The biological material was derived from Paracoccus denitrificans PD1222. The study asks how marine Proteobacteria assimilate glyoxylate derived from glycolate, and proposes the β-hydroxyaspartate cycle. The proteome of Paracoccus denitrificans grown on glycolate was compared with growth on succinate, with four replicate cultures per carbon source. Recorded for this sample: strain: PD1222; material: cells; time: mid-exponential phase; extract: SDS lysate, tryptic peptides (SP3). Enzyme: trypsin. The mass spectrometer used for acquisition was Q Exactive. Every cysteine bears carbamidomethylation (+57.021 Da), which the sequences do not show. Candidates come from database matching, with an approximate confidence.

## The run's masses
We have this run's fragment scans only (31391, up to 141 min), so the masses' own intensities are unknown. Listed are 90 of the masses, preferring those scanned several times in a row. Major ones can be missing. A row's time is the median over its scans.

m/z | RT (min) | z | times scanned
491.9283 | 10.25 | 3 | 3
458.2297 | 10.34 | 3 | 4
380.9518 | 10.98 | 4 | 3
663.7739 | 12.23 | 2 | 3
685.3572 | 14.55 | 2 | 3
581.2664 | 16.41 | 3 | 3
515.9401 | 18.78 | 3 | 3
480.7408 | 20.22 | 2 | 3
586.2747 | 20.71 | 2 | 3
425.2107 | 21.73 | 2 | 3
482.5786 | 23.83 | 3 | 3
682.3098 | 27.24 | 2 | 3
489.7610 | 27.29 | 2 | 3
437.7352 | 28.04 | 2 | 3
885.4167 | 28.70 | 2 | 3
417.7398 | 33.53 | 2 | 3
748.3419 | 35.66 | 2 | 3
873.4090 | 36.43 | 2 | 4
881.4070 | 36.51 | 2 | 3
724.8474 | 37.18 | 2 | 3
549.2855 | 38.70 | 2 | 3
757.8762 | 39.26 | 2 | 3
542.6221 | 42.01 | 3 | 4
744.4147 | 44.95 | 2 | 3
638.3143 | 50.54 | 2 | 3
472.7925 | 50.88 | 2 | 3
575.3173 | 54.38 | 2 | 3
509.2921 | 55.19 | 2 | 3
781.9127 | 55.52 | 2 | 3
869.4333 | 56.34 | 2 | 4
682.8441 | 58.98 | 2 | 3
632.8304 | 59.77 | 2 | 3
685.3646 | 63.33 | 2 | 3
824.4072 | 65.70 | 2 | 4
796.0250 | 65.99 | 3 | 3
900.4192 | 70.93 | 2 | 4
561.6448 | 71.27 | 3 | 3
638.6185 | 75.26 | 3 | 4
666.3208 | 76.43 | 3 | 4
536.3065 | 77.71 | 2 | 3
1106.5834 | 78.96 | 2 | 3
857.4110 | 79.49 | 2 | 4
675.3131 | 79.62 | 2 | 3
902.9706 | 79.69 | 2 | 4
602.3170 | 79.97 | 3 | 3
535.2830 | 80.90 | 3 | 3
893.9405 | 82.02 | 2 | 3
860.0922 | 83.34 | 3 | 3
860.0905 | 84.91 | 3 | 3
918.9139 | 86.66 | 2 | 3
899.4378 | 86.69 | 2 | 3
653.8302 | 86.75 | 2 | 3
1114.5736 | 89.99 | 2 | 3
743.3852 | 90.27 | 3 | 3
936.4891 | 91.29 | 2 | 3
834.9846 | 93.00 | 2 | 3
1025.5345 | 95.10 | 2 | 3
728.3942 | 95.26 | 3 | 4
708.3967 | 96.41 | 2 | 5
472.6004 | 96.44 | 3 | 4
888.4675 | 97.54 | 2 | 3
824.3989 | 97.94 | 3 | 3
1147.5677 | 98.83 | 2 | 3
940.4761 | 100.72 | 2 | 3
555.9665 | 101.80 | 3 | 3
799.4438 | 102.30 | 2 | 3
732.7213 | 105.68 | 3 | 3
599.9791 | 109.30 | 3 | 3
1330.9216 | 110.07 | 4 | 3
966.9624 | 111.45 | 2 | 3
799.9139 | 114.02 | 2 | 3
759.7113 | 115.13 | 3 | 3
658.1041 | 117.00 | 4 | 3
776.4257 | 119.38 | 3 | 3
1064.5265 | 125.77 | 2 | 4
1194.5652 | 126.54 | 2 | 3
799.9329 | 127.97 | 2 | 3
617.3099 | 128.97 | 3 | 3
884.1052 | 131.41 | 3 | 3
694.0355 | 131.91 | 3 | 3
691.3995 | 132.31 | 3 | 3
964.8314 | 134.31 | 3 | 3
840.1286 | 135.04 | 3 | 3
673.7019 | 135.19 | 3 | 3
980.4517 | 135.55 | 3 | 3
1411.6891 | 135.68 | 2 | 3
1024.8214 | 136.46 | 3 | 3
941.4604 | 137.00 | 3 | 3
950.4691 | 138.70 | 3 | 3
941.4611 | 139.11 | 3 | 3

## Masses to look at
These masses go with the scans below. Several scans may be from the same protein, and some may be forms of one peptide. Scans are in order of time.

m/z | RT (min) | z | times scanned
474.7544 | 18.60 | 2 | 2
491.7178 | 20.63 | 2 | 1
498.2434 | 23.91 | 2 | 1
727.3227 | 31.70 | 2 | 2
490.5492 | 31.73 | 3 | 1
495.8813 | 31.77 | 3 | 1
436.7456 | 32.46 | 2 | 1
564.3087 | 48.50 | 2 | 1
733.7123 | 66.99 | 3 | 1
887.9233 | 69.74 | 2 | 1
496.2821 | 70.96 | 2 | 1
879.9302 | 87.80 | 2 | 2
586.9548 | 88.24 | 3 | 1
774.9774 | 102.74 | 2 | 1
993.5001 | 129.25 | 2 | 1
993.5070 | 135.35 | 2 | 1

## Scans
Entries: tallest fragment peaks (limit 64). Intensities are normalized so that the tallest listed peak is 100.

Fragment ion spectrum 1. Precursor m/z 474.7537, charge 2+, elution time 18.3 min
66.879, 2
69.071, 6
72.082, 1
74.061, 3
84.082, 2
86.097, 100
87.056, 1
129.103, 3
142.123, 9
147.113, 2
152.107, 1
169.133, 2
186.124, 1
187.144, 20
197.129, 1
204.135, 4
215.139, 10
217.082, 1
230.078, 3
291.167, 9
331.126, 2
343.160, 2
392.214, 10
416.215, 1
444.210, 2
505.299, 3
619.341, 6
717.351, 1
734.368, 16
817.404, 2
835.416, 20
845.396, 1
Putative IDs: {"ITDNLTSGK": "very strong, 99%"}
Protein: ferredoxin--NADP(+) reductase (Pden_0658, A1AZS6)
Fragment matches: 86.097 (L/I immonium), 835.416 (y8), 187.144 (a2), 734.368 (y7), 392.214 (y4), 215.139 (b2), 291.167 (y3), 619.341 (y6), 204.135 (y2), 74.061 (T immonium), 505.299 (y5), 129.103 (y1-H2O), 230.078 (internal-DN), 331.126 (internal-TDN), 444.210 (b4), 817.404 (y8-H2O), 343.160 (internal-DNL), 84.082 (K-NH3 immonium), 147.113 (y1), 217.082 (internal-TD), 416.215 (a4), 186.124 (y2-H2O), 87.056 (N immonium), 197.129 (b2-H2O)

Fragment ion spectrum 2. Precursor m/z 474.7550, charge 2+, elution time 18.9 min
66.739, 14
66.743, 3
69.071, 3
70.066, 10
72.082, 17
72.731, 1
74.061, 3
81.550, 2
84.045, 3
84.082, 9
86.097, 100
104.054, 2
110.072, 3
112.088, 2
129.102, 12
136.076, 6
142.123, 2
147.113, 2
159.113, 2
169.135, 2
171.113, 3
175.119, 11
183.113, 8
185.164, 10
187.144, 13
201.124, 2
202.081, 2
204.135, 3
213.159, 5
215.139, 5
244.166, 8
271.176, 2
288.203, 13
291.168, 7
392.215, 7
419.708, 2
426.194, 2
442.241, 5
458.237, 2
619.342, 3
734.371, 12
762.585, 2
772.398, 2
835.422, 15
The same precursor as scan 1. Recurring here: that scan's b2, y1, y2, y3, y4, y6, y7 and y8.
Putative IDs: {"ITDNLTSGK": "very strong, 99%"}
Protein: ferredoxin--NADP(+) reductase (Pden_0658, A1AZS6)
Fragment matches: 86.097 (L/I immonium), 835.422 (y8), 187.144 (a2), 734.371 (y7), 129.102 (y1-H2O), 84.082 (K-NH3 immonium), 392.215 (y4), 291.168 (y3), 215.139 (b2), 204.135 (y2), 74.061 (T immonium), 619.342 (y6), 147.113 (y1)

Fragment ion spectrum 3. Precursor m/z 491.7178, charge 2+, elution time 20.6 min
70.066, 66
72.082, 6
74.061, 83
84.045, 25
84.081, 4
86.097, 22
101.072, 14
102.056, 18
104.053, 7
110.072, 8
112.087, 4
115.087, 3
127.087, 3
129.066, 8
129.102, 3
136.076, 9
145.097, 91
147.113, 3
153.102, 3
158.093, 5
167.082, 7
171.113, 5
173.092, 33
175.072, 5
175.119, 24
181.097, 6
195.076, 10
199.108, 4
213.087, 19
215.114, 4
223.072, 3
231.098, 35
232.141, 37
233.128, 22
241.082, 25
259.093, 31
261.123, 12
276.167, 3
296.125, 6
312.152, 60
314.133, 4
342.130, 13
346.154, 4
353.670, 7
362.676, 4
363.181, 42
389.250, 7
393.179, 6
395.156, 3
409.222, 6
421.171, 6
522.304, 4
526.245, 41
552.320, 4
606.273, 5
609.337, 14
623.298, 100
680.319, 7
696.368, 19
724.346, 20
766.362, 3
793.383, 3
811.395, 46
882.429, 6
Putative IDs: {"EETPYMGR": "very strong, 99%"}
Protein: ferredoxin--NADP(+) reductase (Pden_0658, A1AZS6)
Fragment matches: 623.298 (y5), 74.061 (T immonium), 70.066 (P immonium), 312.152 (y5²⁺), 363.181 (y3), 526.245 (y4), 232.141 (y2), 231.098 (a2), 259.093 (b2), 84.045 (E-H2O immonium), 241.082 (b2-H2O), 175.119 (y1), 233.128 (internal-PY-CO), 724.346 (y6), 102.056 (a1), 342.130 (b3-H2O), 261.123 (internal-PY), 136.076 (Y immonium), 104.053 (M immonium), 353.670 (y6-H2O²⁺), 181.097 (internal-TP-H2O), 171.113 (internal-TP-CO), 158.093 (y1-NH3), 606.273 (y5-NH3), 362.676 (y6²⁺), 215.114 (y2-NH3), 199.108 (internal-TP), 112.087 (R-NH3 immonium), 346.154 (y3-NH3)

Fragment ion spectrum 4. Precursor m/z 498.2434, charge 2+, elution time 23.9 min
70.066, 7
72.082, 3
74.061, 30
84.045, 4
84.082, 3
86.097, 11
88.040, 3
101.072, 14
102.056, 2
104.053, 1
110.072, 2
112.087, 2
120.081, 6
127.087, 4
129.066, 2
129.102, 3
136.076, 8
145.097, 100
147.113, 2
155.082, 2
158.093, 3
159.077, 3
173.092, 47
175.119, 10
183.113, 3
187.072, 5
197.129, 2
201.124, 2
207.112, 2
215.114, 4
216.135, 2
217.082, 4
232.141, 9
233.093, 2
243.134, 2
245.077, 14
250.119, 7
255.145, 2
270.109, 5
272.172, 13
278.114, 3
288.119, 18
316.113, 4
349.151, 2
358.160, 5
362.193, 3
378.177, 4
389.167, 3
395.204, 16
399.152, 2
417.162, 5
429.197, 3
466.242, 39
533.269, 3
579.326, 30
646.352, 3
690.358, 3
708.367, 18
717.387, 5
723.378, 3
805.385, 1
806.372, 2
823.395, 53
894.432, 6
Putative IDs: {"TADELAYGR": "very strong, 99%"}
Protein: ferredoxin--NADP(+) reductase (Pden_0658, A1AZS6)
Fragment matches: 145.097 (a2), 823.395 (y7), 173.092 (b2), 466.242 (y4), 74.061 (a1), 579.326 (y5), 708.367 (y6), 288.119 (b3), 395.204 (y3), 245.077 (internal-DE), 86.097 (L/I immonium), 175.119 (y1), 232.141 (y2), 136.076 (Y immonium), 894.432 (y8), 358.160 (internal-DEL), 187.072 (internal-AD), 417.162 (b4), 270.109 (b3-H2O), 378.177 (y3-NH3), 217.082 (internal-DE-CO), 215.114 (y2-NH3), 84.045 (E-H2O immonium), 316.113 (internal-ADE), 88.040 (D immonium), 159.077 (internal-AD-CO), 429.197 (internal-ADEL), 690.358 (y6-H2O), 158.093 (y1-NH3), 389.167 (a4), 112.087 (R-NH3 immonium), 102.056 (E immonium), 806.372 (y7-NH3), 399.152 (b4-H2O), 155.082 (b2-H2O), 243.134 (internal-EL), 805.385 (y7-H2O)

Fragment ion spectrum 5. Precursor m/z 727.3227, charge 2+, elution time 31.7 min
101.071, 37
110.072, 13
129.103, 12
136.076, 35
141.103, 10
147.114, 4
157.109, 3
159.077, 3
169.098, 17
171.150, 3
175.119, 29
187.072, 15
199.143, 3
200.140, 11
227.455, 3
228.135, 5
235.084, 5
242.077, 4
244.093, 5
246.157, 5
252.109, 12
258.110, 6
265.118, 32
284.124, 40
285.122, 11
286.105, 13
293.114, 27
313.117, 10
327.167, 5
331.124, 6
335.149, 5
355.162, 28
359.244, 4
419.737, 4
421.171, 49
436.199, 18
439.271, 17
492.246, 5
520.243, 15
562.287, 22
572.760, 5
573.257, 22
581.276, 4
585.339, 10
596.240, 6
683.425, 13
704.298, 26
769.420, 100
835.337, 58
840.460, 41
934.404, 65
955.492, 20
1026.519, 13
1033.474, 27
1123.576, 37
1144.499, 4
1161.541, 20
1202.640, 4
Putative IDs: {"YEQVVMMHTCR": "very strong, 99%"}
Protein: ferredoxin--NADP(+) reductase (Pden_0658, A1AZS6)
Fragment matches: 934.404 (y7), 835.337 (y6), 421.171 (b3), 101.071 (Q immonium), 136.076 (Y immonium), 265.118 (a2), 175.119 (y1), 1033.474 (y8), 293.114 (b2), 704.298 (y5), 573.257 (y4), 1161.541 (y9), 436.199 (y3), 520.243 (b4), 110.072 (H immonium), 200.140 (internal-QV-CO), 258.110 (internal-EQ), 335.149 (y2), 492.246 (a4), 228.135 (internal-QV), 572.760 (y9-NH3²⁺), 1144.499 (y9-NH3), 581.276 (y9²⁺), 157.109 (y1-H2O), 199.143 (internal-VV), 171.150 (internal-VV-CO)

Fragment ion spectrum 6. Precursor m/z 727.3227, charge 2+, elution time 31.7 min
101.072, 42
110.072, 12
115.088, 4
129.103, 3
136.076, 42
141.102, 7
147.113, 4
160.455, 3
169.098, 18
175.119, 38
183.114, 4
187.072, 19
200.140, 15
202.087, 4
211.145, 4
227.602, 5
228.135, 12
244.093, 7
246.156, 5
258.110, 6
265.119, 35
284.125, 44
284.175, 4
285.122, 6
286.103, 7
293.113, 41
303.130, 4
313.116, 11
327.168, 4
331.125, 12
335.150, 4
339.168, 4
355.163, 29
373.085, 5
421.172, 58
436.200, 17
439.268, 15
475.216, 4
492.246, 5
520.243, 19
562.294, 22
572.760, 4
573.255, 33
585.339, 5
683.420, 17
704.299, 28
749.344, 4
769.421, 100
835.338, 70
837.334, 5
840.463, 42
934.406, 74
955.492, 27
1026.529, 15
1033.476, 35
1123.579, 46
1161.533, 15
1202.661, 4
The same precursor as scan 5 and at about the same time. Shared peaks include that scan's y2, y3, y4, y5, y6, y7, y8 and y9.
Putative IDs: {"YEQVVMMHTCR": "very strong, 99%"}
Protein: ferredoxin--NADP(+) reductase (Pden_0658, A1AZS6)
Fragment matches: 934.406 (y7), 835.338 (y6), 421.172 (b3), 136.076 (Y immonium), 101.072 (Q immonium), 293.113 (b2), 175.119 (y1), 265.119 (a2), 1033.476 (y8), 573.255 (y4), 704.299 (y5), 520.243 (b4), 436.200 (y3), 1161.533 (y9), 200.140 (internal-QV-CO), 228.135 (internal-QV), 110.072 (H immonium), 258.110 (internal-EQ), 492.246 (a4), 335.150 (y2), 572.760 (y9-NH3²⁺)

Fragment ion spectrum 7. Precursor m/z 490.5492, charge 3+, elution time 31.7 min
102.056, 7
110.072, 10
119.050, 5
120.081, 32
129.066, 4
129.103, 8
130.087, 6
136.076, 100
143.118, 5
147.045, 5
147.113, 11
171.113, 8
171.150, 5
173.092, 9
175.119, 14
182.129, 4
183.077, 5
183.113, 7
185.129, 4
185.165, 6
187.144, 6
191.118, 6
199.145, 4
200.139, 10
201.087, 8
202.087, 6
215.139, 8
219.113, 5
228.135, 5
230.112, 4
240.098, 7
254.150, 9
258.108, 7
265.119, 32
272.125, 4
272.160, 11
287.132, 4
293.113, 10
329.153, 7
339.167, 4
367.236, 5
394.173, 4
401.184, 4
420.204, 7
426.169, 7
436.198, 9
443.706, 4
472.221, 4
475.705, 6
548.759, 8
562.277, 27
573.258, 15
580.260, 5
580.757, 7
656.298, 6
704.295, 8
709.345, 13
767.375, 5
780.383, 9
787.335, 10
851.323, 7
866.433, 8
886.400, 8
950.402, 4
Against scan 5, this peptide measures about 15.99 Da heavier. Recurring here: that scan's b2, y1, y3, y4 and y5. Moved by the same mass: that scan's y7 to 950.402.
Putative IDs: {"YEQVVM(ox)MHTCR": "strong, 95%", "YEQVVMM(ox)HTCR": "very weak, 5%"}
Protein: ferredoxin--NADP(+) reductase (Pden_0658, A1AZS6)
Fragment matches, assuming the first: 136.076 (Y immonium), 265.119 (a2), 573.258 (y4), 175.119 (y1), 110.072 (H immonium), 787.335 (y6-CH4SO), 293.113 (b2), 436.198 (y3), 886.400 (y7-CH4SO), 704.295 (y5), 580.757 (y9-NH3²⁺), 102.056 (E immonium), 426.169 (y6²⁺), 475.705 (y7²⁺), 580.260 (y9-H2O²⁺), 443.706 (y7-CH4SO²⁺), 287.132 (y4²⁺), 950.402 (y7), 394.173 (y6-CH4SO²⁺)
Probable second peptide in the scan: EAAFAAMNR, 2+, precursor 490.73. Ions: 201.087 (b2), 272.125 (b3), 420.204 (y3), 562.277 (y5), 709.345 (y6), 780.383 (y7)

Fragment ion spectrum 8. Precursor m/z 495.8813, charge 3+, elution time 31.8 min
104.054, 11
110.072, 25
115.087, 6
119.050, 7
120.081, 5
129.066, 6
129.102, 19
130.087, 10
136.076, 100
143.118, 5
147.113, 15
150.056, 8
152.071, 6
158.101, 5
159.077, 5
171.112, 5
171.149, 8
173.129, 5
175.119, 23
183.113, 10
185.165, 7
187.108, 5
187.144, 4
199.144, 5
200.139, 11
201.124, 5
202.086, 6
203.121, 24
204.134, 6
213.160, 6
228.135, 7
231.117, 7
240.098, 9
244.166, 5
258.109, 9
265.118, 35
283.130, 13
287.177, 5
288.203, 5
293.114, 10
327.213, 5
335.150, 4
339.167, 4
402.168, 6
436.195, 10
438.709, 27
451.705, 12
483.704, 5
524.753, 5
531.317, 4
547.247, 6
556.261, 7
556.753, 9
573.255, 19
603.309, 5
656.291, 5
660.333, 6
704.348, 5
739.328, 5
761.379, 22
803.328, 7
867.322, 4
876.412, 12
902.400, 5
Relative to scan 7, this peptide measures about 16.00 Da heavier. Recurring here: scan 7's b2, y1, y3 and y4. Shifted by that mass, divided by the ion's charge: scan 7's y7²⁺ to 483.704.
Putative IDs: {"YEQVVM(ox)M(ox)HTCR": "very strong, 99%"}
Protein: ferredoxin--NADP(+) reductase (Pden_0658, A1AZS6)
Fragment matches: 136.076 (Y immonium), 265.118 (a2), 110.072 (H immonium), 175.119 (y1), 573.255 (y4), 451.705 (y7-CH4SO²⁺), 104.054 (M immonium), 293.114 (b2), 436.195 (y3), 803.328 (y6-CH4SO), 483.704 (y7²⁺), 656.291 (y5-CH4SO), 902.400 (y7-CH4SO), 867.322 (y6), 335.150 (y2)

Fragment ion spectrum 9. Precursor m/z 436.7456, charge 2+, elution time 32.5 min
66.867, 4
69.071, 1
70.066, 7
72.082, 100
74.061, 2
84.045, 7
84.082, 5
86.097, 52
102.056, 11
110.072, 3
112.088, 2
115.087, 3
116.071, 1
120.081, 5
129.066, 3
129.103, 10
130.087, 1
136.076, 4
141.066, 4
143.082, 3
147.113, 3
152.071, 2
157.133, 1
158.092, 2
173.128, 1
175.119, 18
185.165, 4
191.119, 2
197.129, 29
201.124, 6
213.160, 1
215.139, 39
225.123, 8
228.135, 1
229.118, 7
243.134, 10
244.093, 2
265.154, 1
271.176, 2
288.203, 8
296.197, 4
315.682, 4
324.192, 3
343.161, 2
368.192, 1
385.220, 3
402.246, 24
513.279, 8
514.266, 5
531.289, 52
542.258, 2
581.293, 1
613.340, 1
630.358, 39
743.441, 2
Putative IDs: {"ELVENLR": "very strong, 99%"}
Protein: ferredoxin--NADP(+) reductase (Pden_0658, A1AZS6)
Fragment matches: 72.082 (V immonium), 531.289 (y4), 86.097 (L/I immonium), 215.139 (a2), 630.358 (y5), 402.246 (y3), 175.119 (y1), 102.056 (a1), 243.134 (b2), 225.123 (b2-H2O), 288.203 (y2), 513.279 (y4-H2O), 84.045 (E-H2O immonium), 229.118 (internal-VE), 201.124 (internal-VE-CO), 514.266 (y4-NH3), 315.682 (y5²⁺), 185.165 (internal-LV-CO), 324.192 (b3-H2O), 385.220 (y3-NH3), 271.176 (y2-NH3), 112.088 (R-NH3 immonium), 158.092 (y1-NH3), 743.441 (y6), 343.161 (internal-VEN), 244.093 (internal-EN), 228.135 (internal-NL), 213.160 (internal-LV)

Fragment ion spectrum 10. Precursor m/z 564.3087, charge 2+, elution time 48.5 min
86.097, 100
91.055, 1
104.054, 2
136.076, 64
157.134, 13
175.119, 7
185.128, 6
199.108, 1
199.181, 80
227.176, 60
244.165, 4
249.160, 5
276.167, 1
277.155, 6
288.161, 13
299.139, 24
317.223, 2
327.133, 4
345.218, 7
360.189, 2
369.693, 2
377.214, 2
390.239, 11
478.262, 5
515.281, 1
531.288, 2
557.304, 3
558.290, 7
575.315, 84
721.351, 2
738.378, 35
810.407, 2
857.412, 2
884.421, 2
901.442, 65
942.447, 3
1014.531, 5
Putative IDs: {"LLYYPTTTR": "very strong, 99%"}
Protein: ferredoxin--NADP(+) reductase (Pden_0658, A1AZS6)
Fragment matches: 86.097 (L/I immonium), 575.315 (y5), 199.181 (a2), 901.442 (y7), 136.076 (Y immonium), 227.176 (b2), 738.378 (y6), 299.139 (internal-YY-CO), 288.161 (y5²⁺), 390.239 (b3), 558.290 (y5-NH3), 175.119 (y1), 277.155 (internal-LY), 249.160 (internal-LY-CO), 1014.531 (y8), 478.262 (y4), 327.133 (internal-YY), 557.304 (y5-H2O), 369.693 (y6²⁺), 377.214 (y3), 721.351 (y6-NH3), 360.189 (y3-NH3), 884.421 (y7-NH3), 199.108 (internal-PT), 276.167 (y2)

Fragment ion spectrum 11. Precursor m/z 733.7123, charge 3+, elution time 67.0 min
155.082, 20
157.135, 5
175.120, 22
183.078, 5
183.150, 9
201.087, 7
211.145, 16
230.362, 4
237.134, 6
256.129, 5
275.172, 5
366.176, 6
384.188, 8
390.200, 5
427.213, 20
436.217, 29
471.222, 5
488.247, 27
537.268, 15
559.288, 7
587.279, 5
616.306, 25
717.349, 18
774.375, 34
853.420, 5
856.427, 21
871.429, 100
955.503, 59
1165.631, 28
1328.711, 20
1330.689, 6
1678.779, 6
Putative IDs: {"ALFASTHQVPLYPGTGAPSER": "very strong, 99%"}
Protein: Histone deacetylase superfamily (Pden_0397, A1AZ17)
Fragment matches: 871.429 (y9), 955.503 (b9), 774.375 (y8), 436.217 (y9²⁺), 1165.631 (b11), 488.247 (y4), 616.306 (y6), 175.120 (y1), 856.427 (b8), 155.082 (internal-PG), 1328.711 (b12), 427.213 (y9-H2O²⁺), 717.349 (y7), 211.145 (internal-PL), 183.150 (internal-PL-CO), 384.188 (internal-PGTGA), 559.288 (y5), 256.129 (internal-PGT), 157.135 (a2), 853.420 (y9-H2O), 471.222 (y4-NH3)

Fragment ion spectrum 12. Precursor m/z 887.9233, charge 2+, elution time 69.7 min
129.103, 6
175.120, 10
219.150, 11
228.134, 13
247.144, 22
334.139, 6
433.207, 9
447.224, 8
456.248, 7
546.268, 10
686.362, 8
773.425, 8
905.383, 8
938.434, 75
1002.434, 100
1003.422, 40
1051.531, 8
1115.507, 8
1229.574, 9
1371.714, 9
Putative IDs: {"VFADLNLPPM(ox)DAANDR": "strong, 90%"}
Protein: ferredoxin--NADP(+) reductase (Pden_0658, A1AZS6)
Fragment matches: 1002.434 (y9), 938.434 (y9-CH4SO), 247.144 (b2), 228.134 (internal-LN), 219.150 (a2), 175.120 (y1), 546.268 (y5), 1229.574 (b11), 433.207 (b4), 905.383 (y8), 1115.507 (y10), 773.425 (b7), 447.224 (internal-FADL), 456.248 (internal-DLNL), 334.139 (internal-FAD)

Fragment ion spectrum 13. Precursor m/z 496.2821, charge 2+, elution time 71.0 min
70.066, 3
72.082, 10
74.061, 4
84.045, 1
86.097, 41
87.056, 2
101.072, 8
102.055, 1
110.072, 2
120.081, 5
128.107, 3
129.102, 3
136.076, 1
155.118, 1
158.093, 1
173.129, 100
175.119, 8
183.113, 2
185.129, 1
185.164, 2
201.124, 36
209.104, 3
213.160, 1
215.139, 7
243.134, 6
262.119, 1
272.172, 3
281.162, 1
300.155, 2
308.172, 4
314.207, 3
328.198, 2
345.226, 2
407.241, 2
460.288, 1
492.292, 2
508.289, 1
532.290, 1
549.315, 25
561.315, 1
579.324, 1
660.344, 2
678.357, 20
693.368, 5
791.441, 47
Putative IDs: {"TVLEGFGLR": "very strong, 99%"}
Protein: ferredoxin--NADP(+) reductase (Pden_0658, A1AZS6)
Fragment matches: 173.129 (a2), 791.441 (y7), 86.097 (L/I immonium), 201.124 (b2), 549.315 (y5), 678.357 (y6), 72.082 (V immonium), 175.119 (y1), 215.139 (internal-LE-CO), 243.134 (internal-LE), 120.081 (F immonium), 74.061 (a1), 314.207 (b3), 492.292 (y4), 345.226 (y3), 660.344 (y6-H2O), 185.164 (internal-VL-CO), 183.113 (b2-H2O), 328.198 (y3-NH3), 300.155 (internal-LEG), 84.045 (E-H2O immonium), 158.093 (y1-NH3), 213.160 (internal-VL), 102.055 (E immonium), 262.119 (internal-GFG), 532.290 (y5-NH3)

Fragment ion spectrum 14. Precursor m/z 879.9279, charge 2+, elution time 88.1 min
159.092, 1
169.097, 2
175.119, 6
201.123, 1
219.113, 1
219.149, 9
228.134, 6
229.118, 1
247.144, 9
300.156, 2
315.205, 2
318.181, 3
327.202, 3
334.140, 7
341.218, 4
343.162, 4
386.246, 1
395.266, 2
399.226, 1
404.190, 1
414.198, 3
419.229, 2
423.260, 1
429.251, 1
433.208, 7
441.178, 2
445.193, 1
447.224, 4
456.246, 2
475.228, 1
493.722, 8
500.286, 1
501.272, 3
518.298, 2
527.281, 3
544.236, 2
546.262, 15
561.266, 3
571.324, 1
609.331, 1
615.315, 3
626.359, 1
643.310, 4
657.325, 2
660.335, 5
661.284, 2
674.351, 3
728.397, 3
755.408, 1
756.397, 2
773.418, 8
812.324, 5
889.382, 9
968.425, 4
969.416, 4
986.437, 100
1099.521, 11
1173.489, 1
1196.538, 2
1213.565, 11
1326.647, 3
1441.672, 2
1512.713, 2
Against scan 12, the neutral mass is about 15.99 Da lighter. The peaks in common include that scan's b2, b4, b7, y1 and y5. Shifted by that mass: that scan's y8 to 889.382, y9 to 986.437, y10 to 1099.521.
Putative IDs: {"VFADLNLPPMDAANDR": "very strong, 99%"}
Protein: ferredoxin--NADP(+) reductase (Pden_0658, A1AZS6)
Fragment matches: 986.437 (y9), 546.262 (y5), 1213.565 (y11), 1099.521 (y10), 247.144 (b2), 889.382 (y8), 219.149 (a2), 493.722 (y9²⁺), 773.418 (b7), 334.140 (internal-FAD), 433.208 (b4), 228.134 (internal-LN), 175.119 (y1), 660.335 (b6), 969.416 (y9-NH3), 643.310 (b6-NH3), 968.425 (y9-H2O), 343.162 (internal-DLN), 341.218 (internal-LNL), 447.224 (internal-FADL), 1326.647 (y12), 414.198 (internal-ADLN), 318.181 (b3), 1441.672 (y13), 456.246 (internal-DLNL), 661.284 (y6), 1512.713 (y14), 1196.538 (y11-NH3), 300.156 (internal-ADL), 756.397 (b7-NH3), 441.178 (internal-PPMD), 229.118 (internal-DL), 404.190 (y3), 201.123 (internal-DL-CO), 755.408 (b7-H2O), 445.193 (y8²⁺), 475.228 (y4), 219.113 (internal-FA)

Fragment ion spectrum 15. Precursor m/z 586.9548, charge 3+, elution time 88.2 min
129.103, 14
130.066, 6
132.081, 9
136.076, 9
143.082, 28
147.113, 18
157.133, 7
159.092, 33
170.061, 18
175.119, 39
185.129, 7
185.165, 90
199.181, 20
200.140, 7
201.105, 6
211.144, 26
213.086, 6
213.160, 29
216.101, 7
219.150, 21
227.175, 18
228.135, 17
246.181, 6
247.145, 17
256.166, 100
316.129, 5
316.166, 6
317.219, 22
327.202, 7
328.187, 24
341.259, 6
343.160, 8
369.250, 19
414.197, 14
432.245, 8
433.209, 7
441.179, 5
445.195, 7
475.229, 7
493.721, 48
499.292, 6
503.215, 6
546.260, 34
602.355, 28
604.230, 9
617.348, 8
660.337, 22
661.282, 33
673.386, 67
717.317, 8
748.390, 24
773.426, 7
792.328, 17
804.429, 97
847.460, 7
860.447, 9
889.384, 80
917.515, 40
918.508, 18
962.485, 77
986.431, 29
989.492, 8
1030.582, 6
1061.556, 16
The same neutral mass as scan 14, at another charge and at about the same time. Recurring here: that scan's y1, y4, y5, y6, y8, y8²⁺, y9 and y9²⁺.
Putative IDs: {"VFADLNLPPMDAANDR": "very strong, 99%"}
Protein: ferredoxin--NADP(+) reductase (Pden_0658, A1AZS6)
Fragment matches: 889.384 (y8), 493.721 (y9²⁺), 175.119 (y1), 546.260 (y5), 661.282 (y6), 986.431 (y9), 660.337 (b6), 219.150 (a2), 792.328 (y7), 247.145 (b2), 414.197 (internal-ADLN), 343.160 (internal-DLN), 773.426 (b7), 475.229 (y4), 445.195 (y8²⁺), 433.209 (b4), 441.179 (internal-PPMD)

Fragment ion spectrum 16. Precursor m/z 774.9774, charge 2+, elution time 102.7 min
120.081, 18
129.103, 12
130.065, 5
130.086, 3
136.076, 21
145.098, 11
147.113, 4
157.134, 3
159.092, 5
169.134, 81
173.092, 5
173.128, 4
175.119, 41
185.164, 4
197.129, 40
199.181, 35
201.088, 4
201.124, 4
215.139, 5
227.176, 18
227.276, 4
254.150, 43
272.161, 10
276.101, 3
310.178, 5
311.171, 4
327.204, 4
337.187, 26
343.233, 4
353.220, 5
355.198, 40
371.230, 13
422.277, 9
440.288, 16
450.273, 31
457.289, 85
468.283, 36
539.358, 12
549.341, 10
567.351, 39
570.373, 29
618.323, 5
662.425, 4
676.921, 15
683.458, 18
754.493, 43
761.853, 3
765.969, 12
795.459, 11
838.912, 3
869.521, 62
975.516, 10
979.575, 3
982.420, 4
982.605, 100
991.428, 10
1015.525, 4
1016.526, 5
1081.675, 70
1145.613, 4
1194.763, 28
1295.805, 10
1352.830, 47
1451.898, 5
Putative IDs: {"PVGTLVLDALLPGKR": "very strong, 99%"}
Protein: ferredoxin--NADP(+) reductase (Pden_0658, A1AZS6)
Fragment matches: 982.605 (y9), 457.289 (y4), 169.134 (a2), 1081.675 (y10), 869.521 (y8), 1352.830 (y13), 754.493 (y7), 254.150 (b3), 175.119 (y1), 197.129 (b2), 355.198 (b4), 567.351 (b6), 468.283 (b5), 199.181 (internal-LL-CO), 450.273 (b5-H2O), 570.373 (y5), 1194.763 (y11), 337.187 (b4-H2O), 683.458 (y6), 227.176 (internal-LL), 440.288 (a5), 676.921 (y13²⁺), 371.230 (internal-VGTL), 765.969 (prec-H2O²⁺), 539.358 (a6), 795.459 (b8), 549.341 (b6-H2O), 1295.805 (y12), 272.161 (internal-GTL), 215.139 (internal-TL), 1451.898 (y14), 662.425 (b7-H2O), 327.204 (a4), 979.575 (b10)

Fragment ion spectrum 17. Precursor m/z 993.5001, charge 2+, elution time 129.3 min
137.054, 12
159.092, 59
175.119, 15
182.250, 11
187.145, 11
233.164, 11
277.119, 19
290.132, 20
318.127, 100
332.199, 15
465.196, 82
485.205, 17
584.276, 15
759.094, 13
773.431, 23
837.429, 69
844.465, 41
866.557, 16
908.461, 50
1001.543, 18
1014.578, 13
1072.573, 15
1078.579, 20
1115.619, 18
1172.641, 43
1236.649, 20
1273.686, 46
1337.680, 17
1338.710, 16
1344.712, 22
Putative IDs: {"MWFLATGTGIAPFASLM(ox)R": "strong, 90%"}
Protein: ferredoxin--NADP(+) reductase (Pden_0658, A1AZS6)
Fragment matches: 318.127 (b2), 465.196 (b3), 837.429 (y7), 159.092 (W immonium), 908.461 (y8), 1273.686 (y13-CH4SO), 1172.641 (y12-CH4SO), 844.465 (y8-CH4SO), 773.431 (y7-CH4SO), 1236.649 (y12), 290.132 (a2), 1078.579 (y10), 1115.619 (y11-CH4SO), 1337.680 (y13), 332.199 (internal-FLA), 175.119 (y1), 1014.578 (y10-CH4SO)

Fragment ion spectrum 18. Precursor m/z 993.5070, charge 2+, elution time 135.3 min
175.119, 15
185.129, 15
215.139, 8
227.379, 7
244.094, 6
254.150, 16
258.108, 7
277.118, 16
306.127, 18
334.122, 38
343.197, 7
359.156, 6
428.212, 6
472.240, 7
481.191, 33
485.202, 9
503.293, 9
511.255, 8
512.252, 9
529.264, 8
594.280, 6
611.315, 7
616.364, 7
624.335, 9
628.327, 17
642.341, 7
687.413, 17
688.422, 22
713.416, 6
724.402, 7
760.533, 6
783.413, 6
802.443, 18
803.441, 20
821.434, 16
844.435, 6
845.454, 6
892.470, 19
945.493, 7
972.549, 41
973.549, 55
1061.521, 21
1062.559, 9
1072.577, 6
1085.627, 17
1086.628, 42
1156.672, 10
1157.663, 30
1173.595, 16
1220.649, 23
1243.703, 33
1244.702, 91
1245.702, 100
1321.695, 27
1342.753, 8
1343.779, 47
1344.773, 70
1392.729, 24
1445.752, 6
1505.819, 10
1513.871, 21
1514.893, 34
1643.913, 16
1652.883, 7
Putative IDs: {"M(ox)WFLATGTGIAPFASLMR": "very strong, 98%"}
Protein: ferredoxin--NADP(+) reductase (Pden_0658, A1AZS6)
Fragment matches: 334.122 (b2), 481.191 (b3), 1321.695 (y13), 1392.729 (y14), 1220.649 (y12), 892.470 (y8), 306.127 (a2), 821.434 (y7), 175.119 (y1), 1505.819 (y15), 1652.883 (y16), 594.280 (b4)
Probable second peptide in the scan: LTGAEGLVSALGIDALSQLR, 2+, precursor 992.56. Ions: 215.139 (b2), 343.197 (b4), 472.240 (b5), 503.293 (y4), 529.264 (b6), 687.413 (y6), 802.443 (y7), 972.549 (y9), 1085.627 (y10), 1156.672 (y11), 1243.703 (y12)

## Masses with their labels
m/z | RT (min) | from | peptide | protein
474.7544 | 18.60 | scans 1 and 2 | ITDNLTSGK | ferredoxin--NADP(+) reductase (A1AZS6)
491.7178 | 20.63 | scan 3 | EETPYMGR | ferredoxin--NADP(+) reductase (A1AZS6)
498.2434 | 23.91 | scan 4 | TADELAYGR | ferredoxin--NADP(+) reductase (A1AZS6)
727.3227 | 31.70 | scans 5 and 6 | YEQVVMMHTCR | ferredoxin--NADP(+) reductase (A1AZS6)
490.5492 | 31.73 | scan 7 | YEQVVM(ox)MHTCR (site uncertain) | ferredoxin--NADP(+) reductase (A1AZS6)
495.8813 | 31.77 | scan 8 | YEQVVM(ox)M(ox)HTCR | ferredoxin--NADP(+) reductase (A1AZS6)
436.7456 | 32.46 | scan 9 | ELVENLR | ferredoxin--NADP(+) reductase (A1AZS6)
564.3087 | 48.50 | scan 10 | LLYYPTTTR | ferredoxin--NADP(+) reductase (A1AZS6)
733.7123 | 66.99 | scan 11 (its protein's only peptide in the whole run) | ALFASTHQVPLYPGTGAPSER | Histone deacetylase superfamily (A1AZ17) (rests on one peptide)
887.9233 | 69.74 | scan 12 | VFADLNLPPM(ox)DAANDR | ferredoxin--NADP(+) reductase (A1AZS6)
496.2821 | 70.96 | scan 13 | TVLEGFGLR | ferredoxin--NADP(+) reductase (A1AZS6)
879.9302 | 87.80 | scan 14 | VFADLNLPPMDAANDR | ferredoxin--NADP(+) reductase (A1AZS6)
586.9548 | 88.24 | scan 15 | VFADLNLPPMDAANDR | ferredoxin--NADP(+) reductase (A1AZS6)
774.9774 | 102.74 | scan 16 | PVGTLVLDALLPGKR | ferredoxin--NADP(+) reductase (A1AZS6)
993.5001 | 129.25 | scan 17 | MWFLATGTGIAPFASLM(ox)R | ferredoxin--NADP(+) reductase (A1AZS6)
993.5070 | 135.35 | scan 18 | M(ox)WFLATGTGIAPFASLMR | ferredoxin--NADP(+) reductase (A1AZS6)

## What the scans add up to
- Scans 1, 2, 3, 4, 5, 6, 7, 8, 9, 10, 12, 13, 14, 15, 16, 17 and 18: 10 peptides of ferredoxin--NADP(+) reductase (Pden_0658, A1AZS6). These scans cover residues 110-142, 150-176, 193-234 and 249-257 of its 278 residues.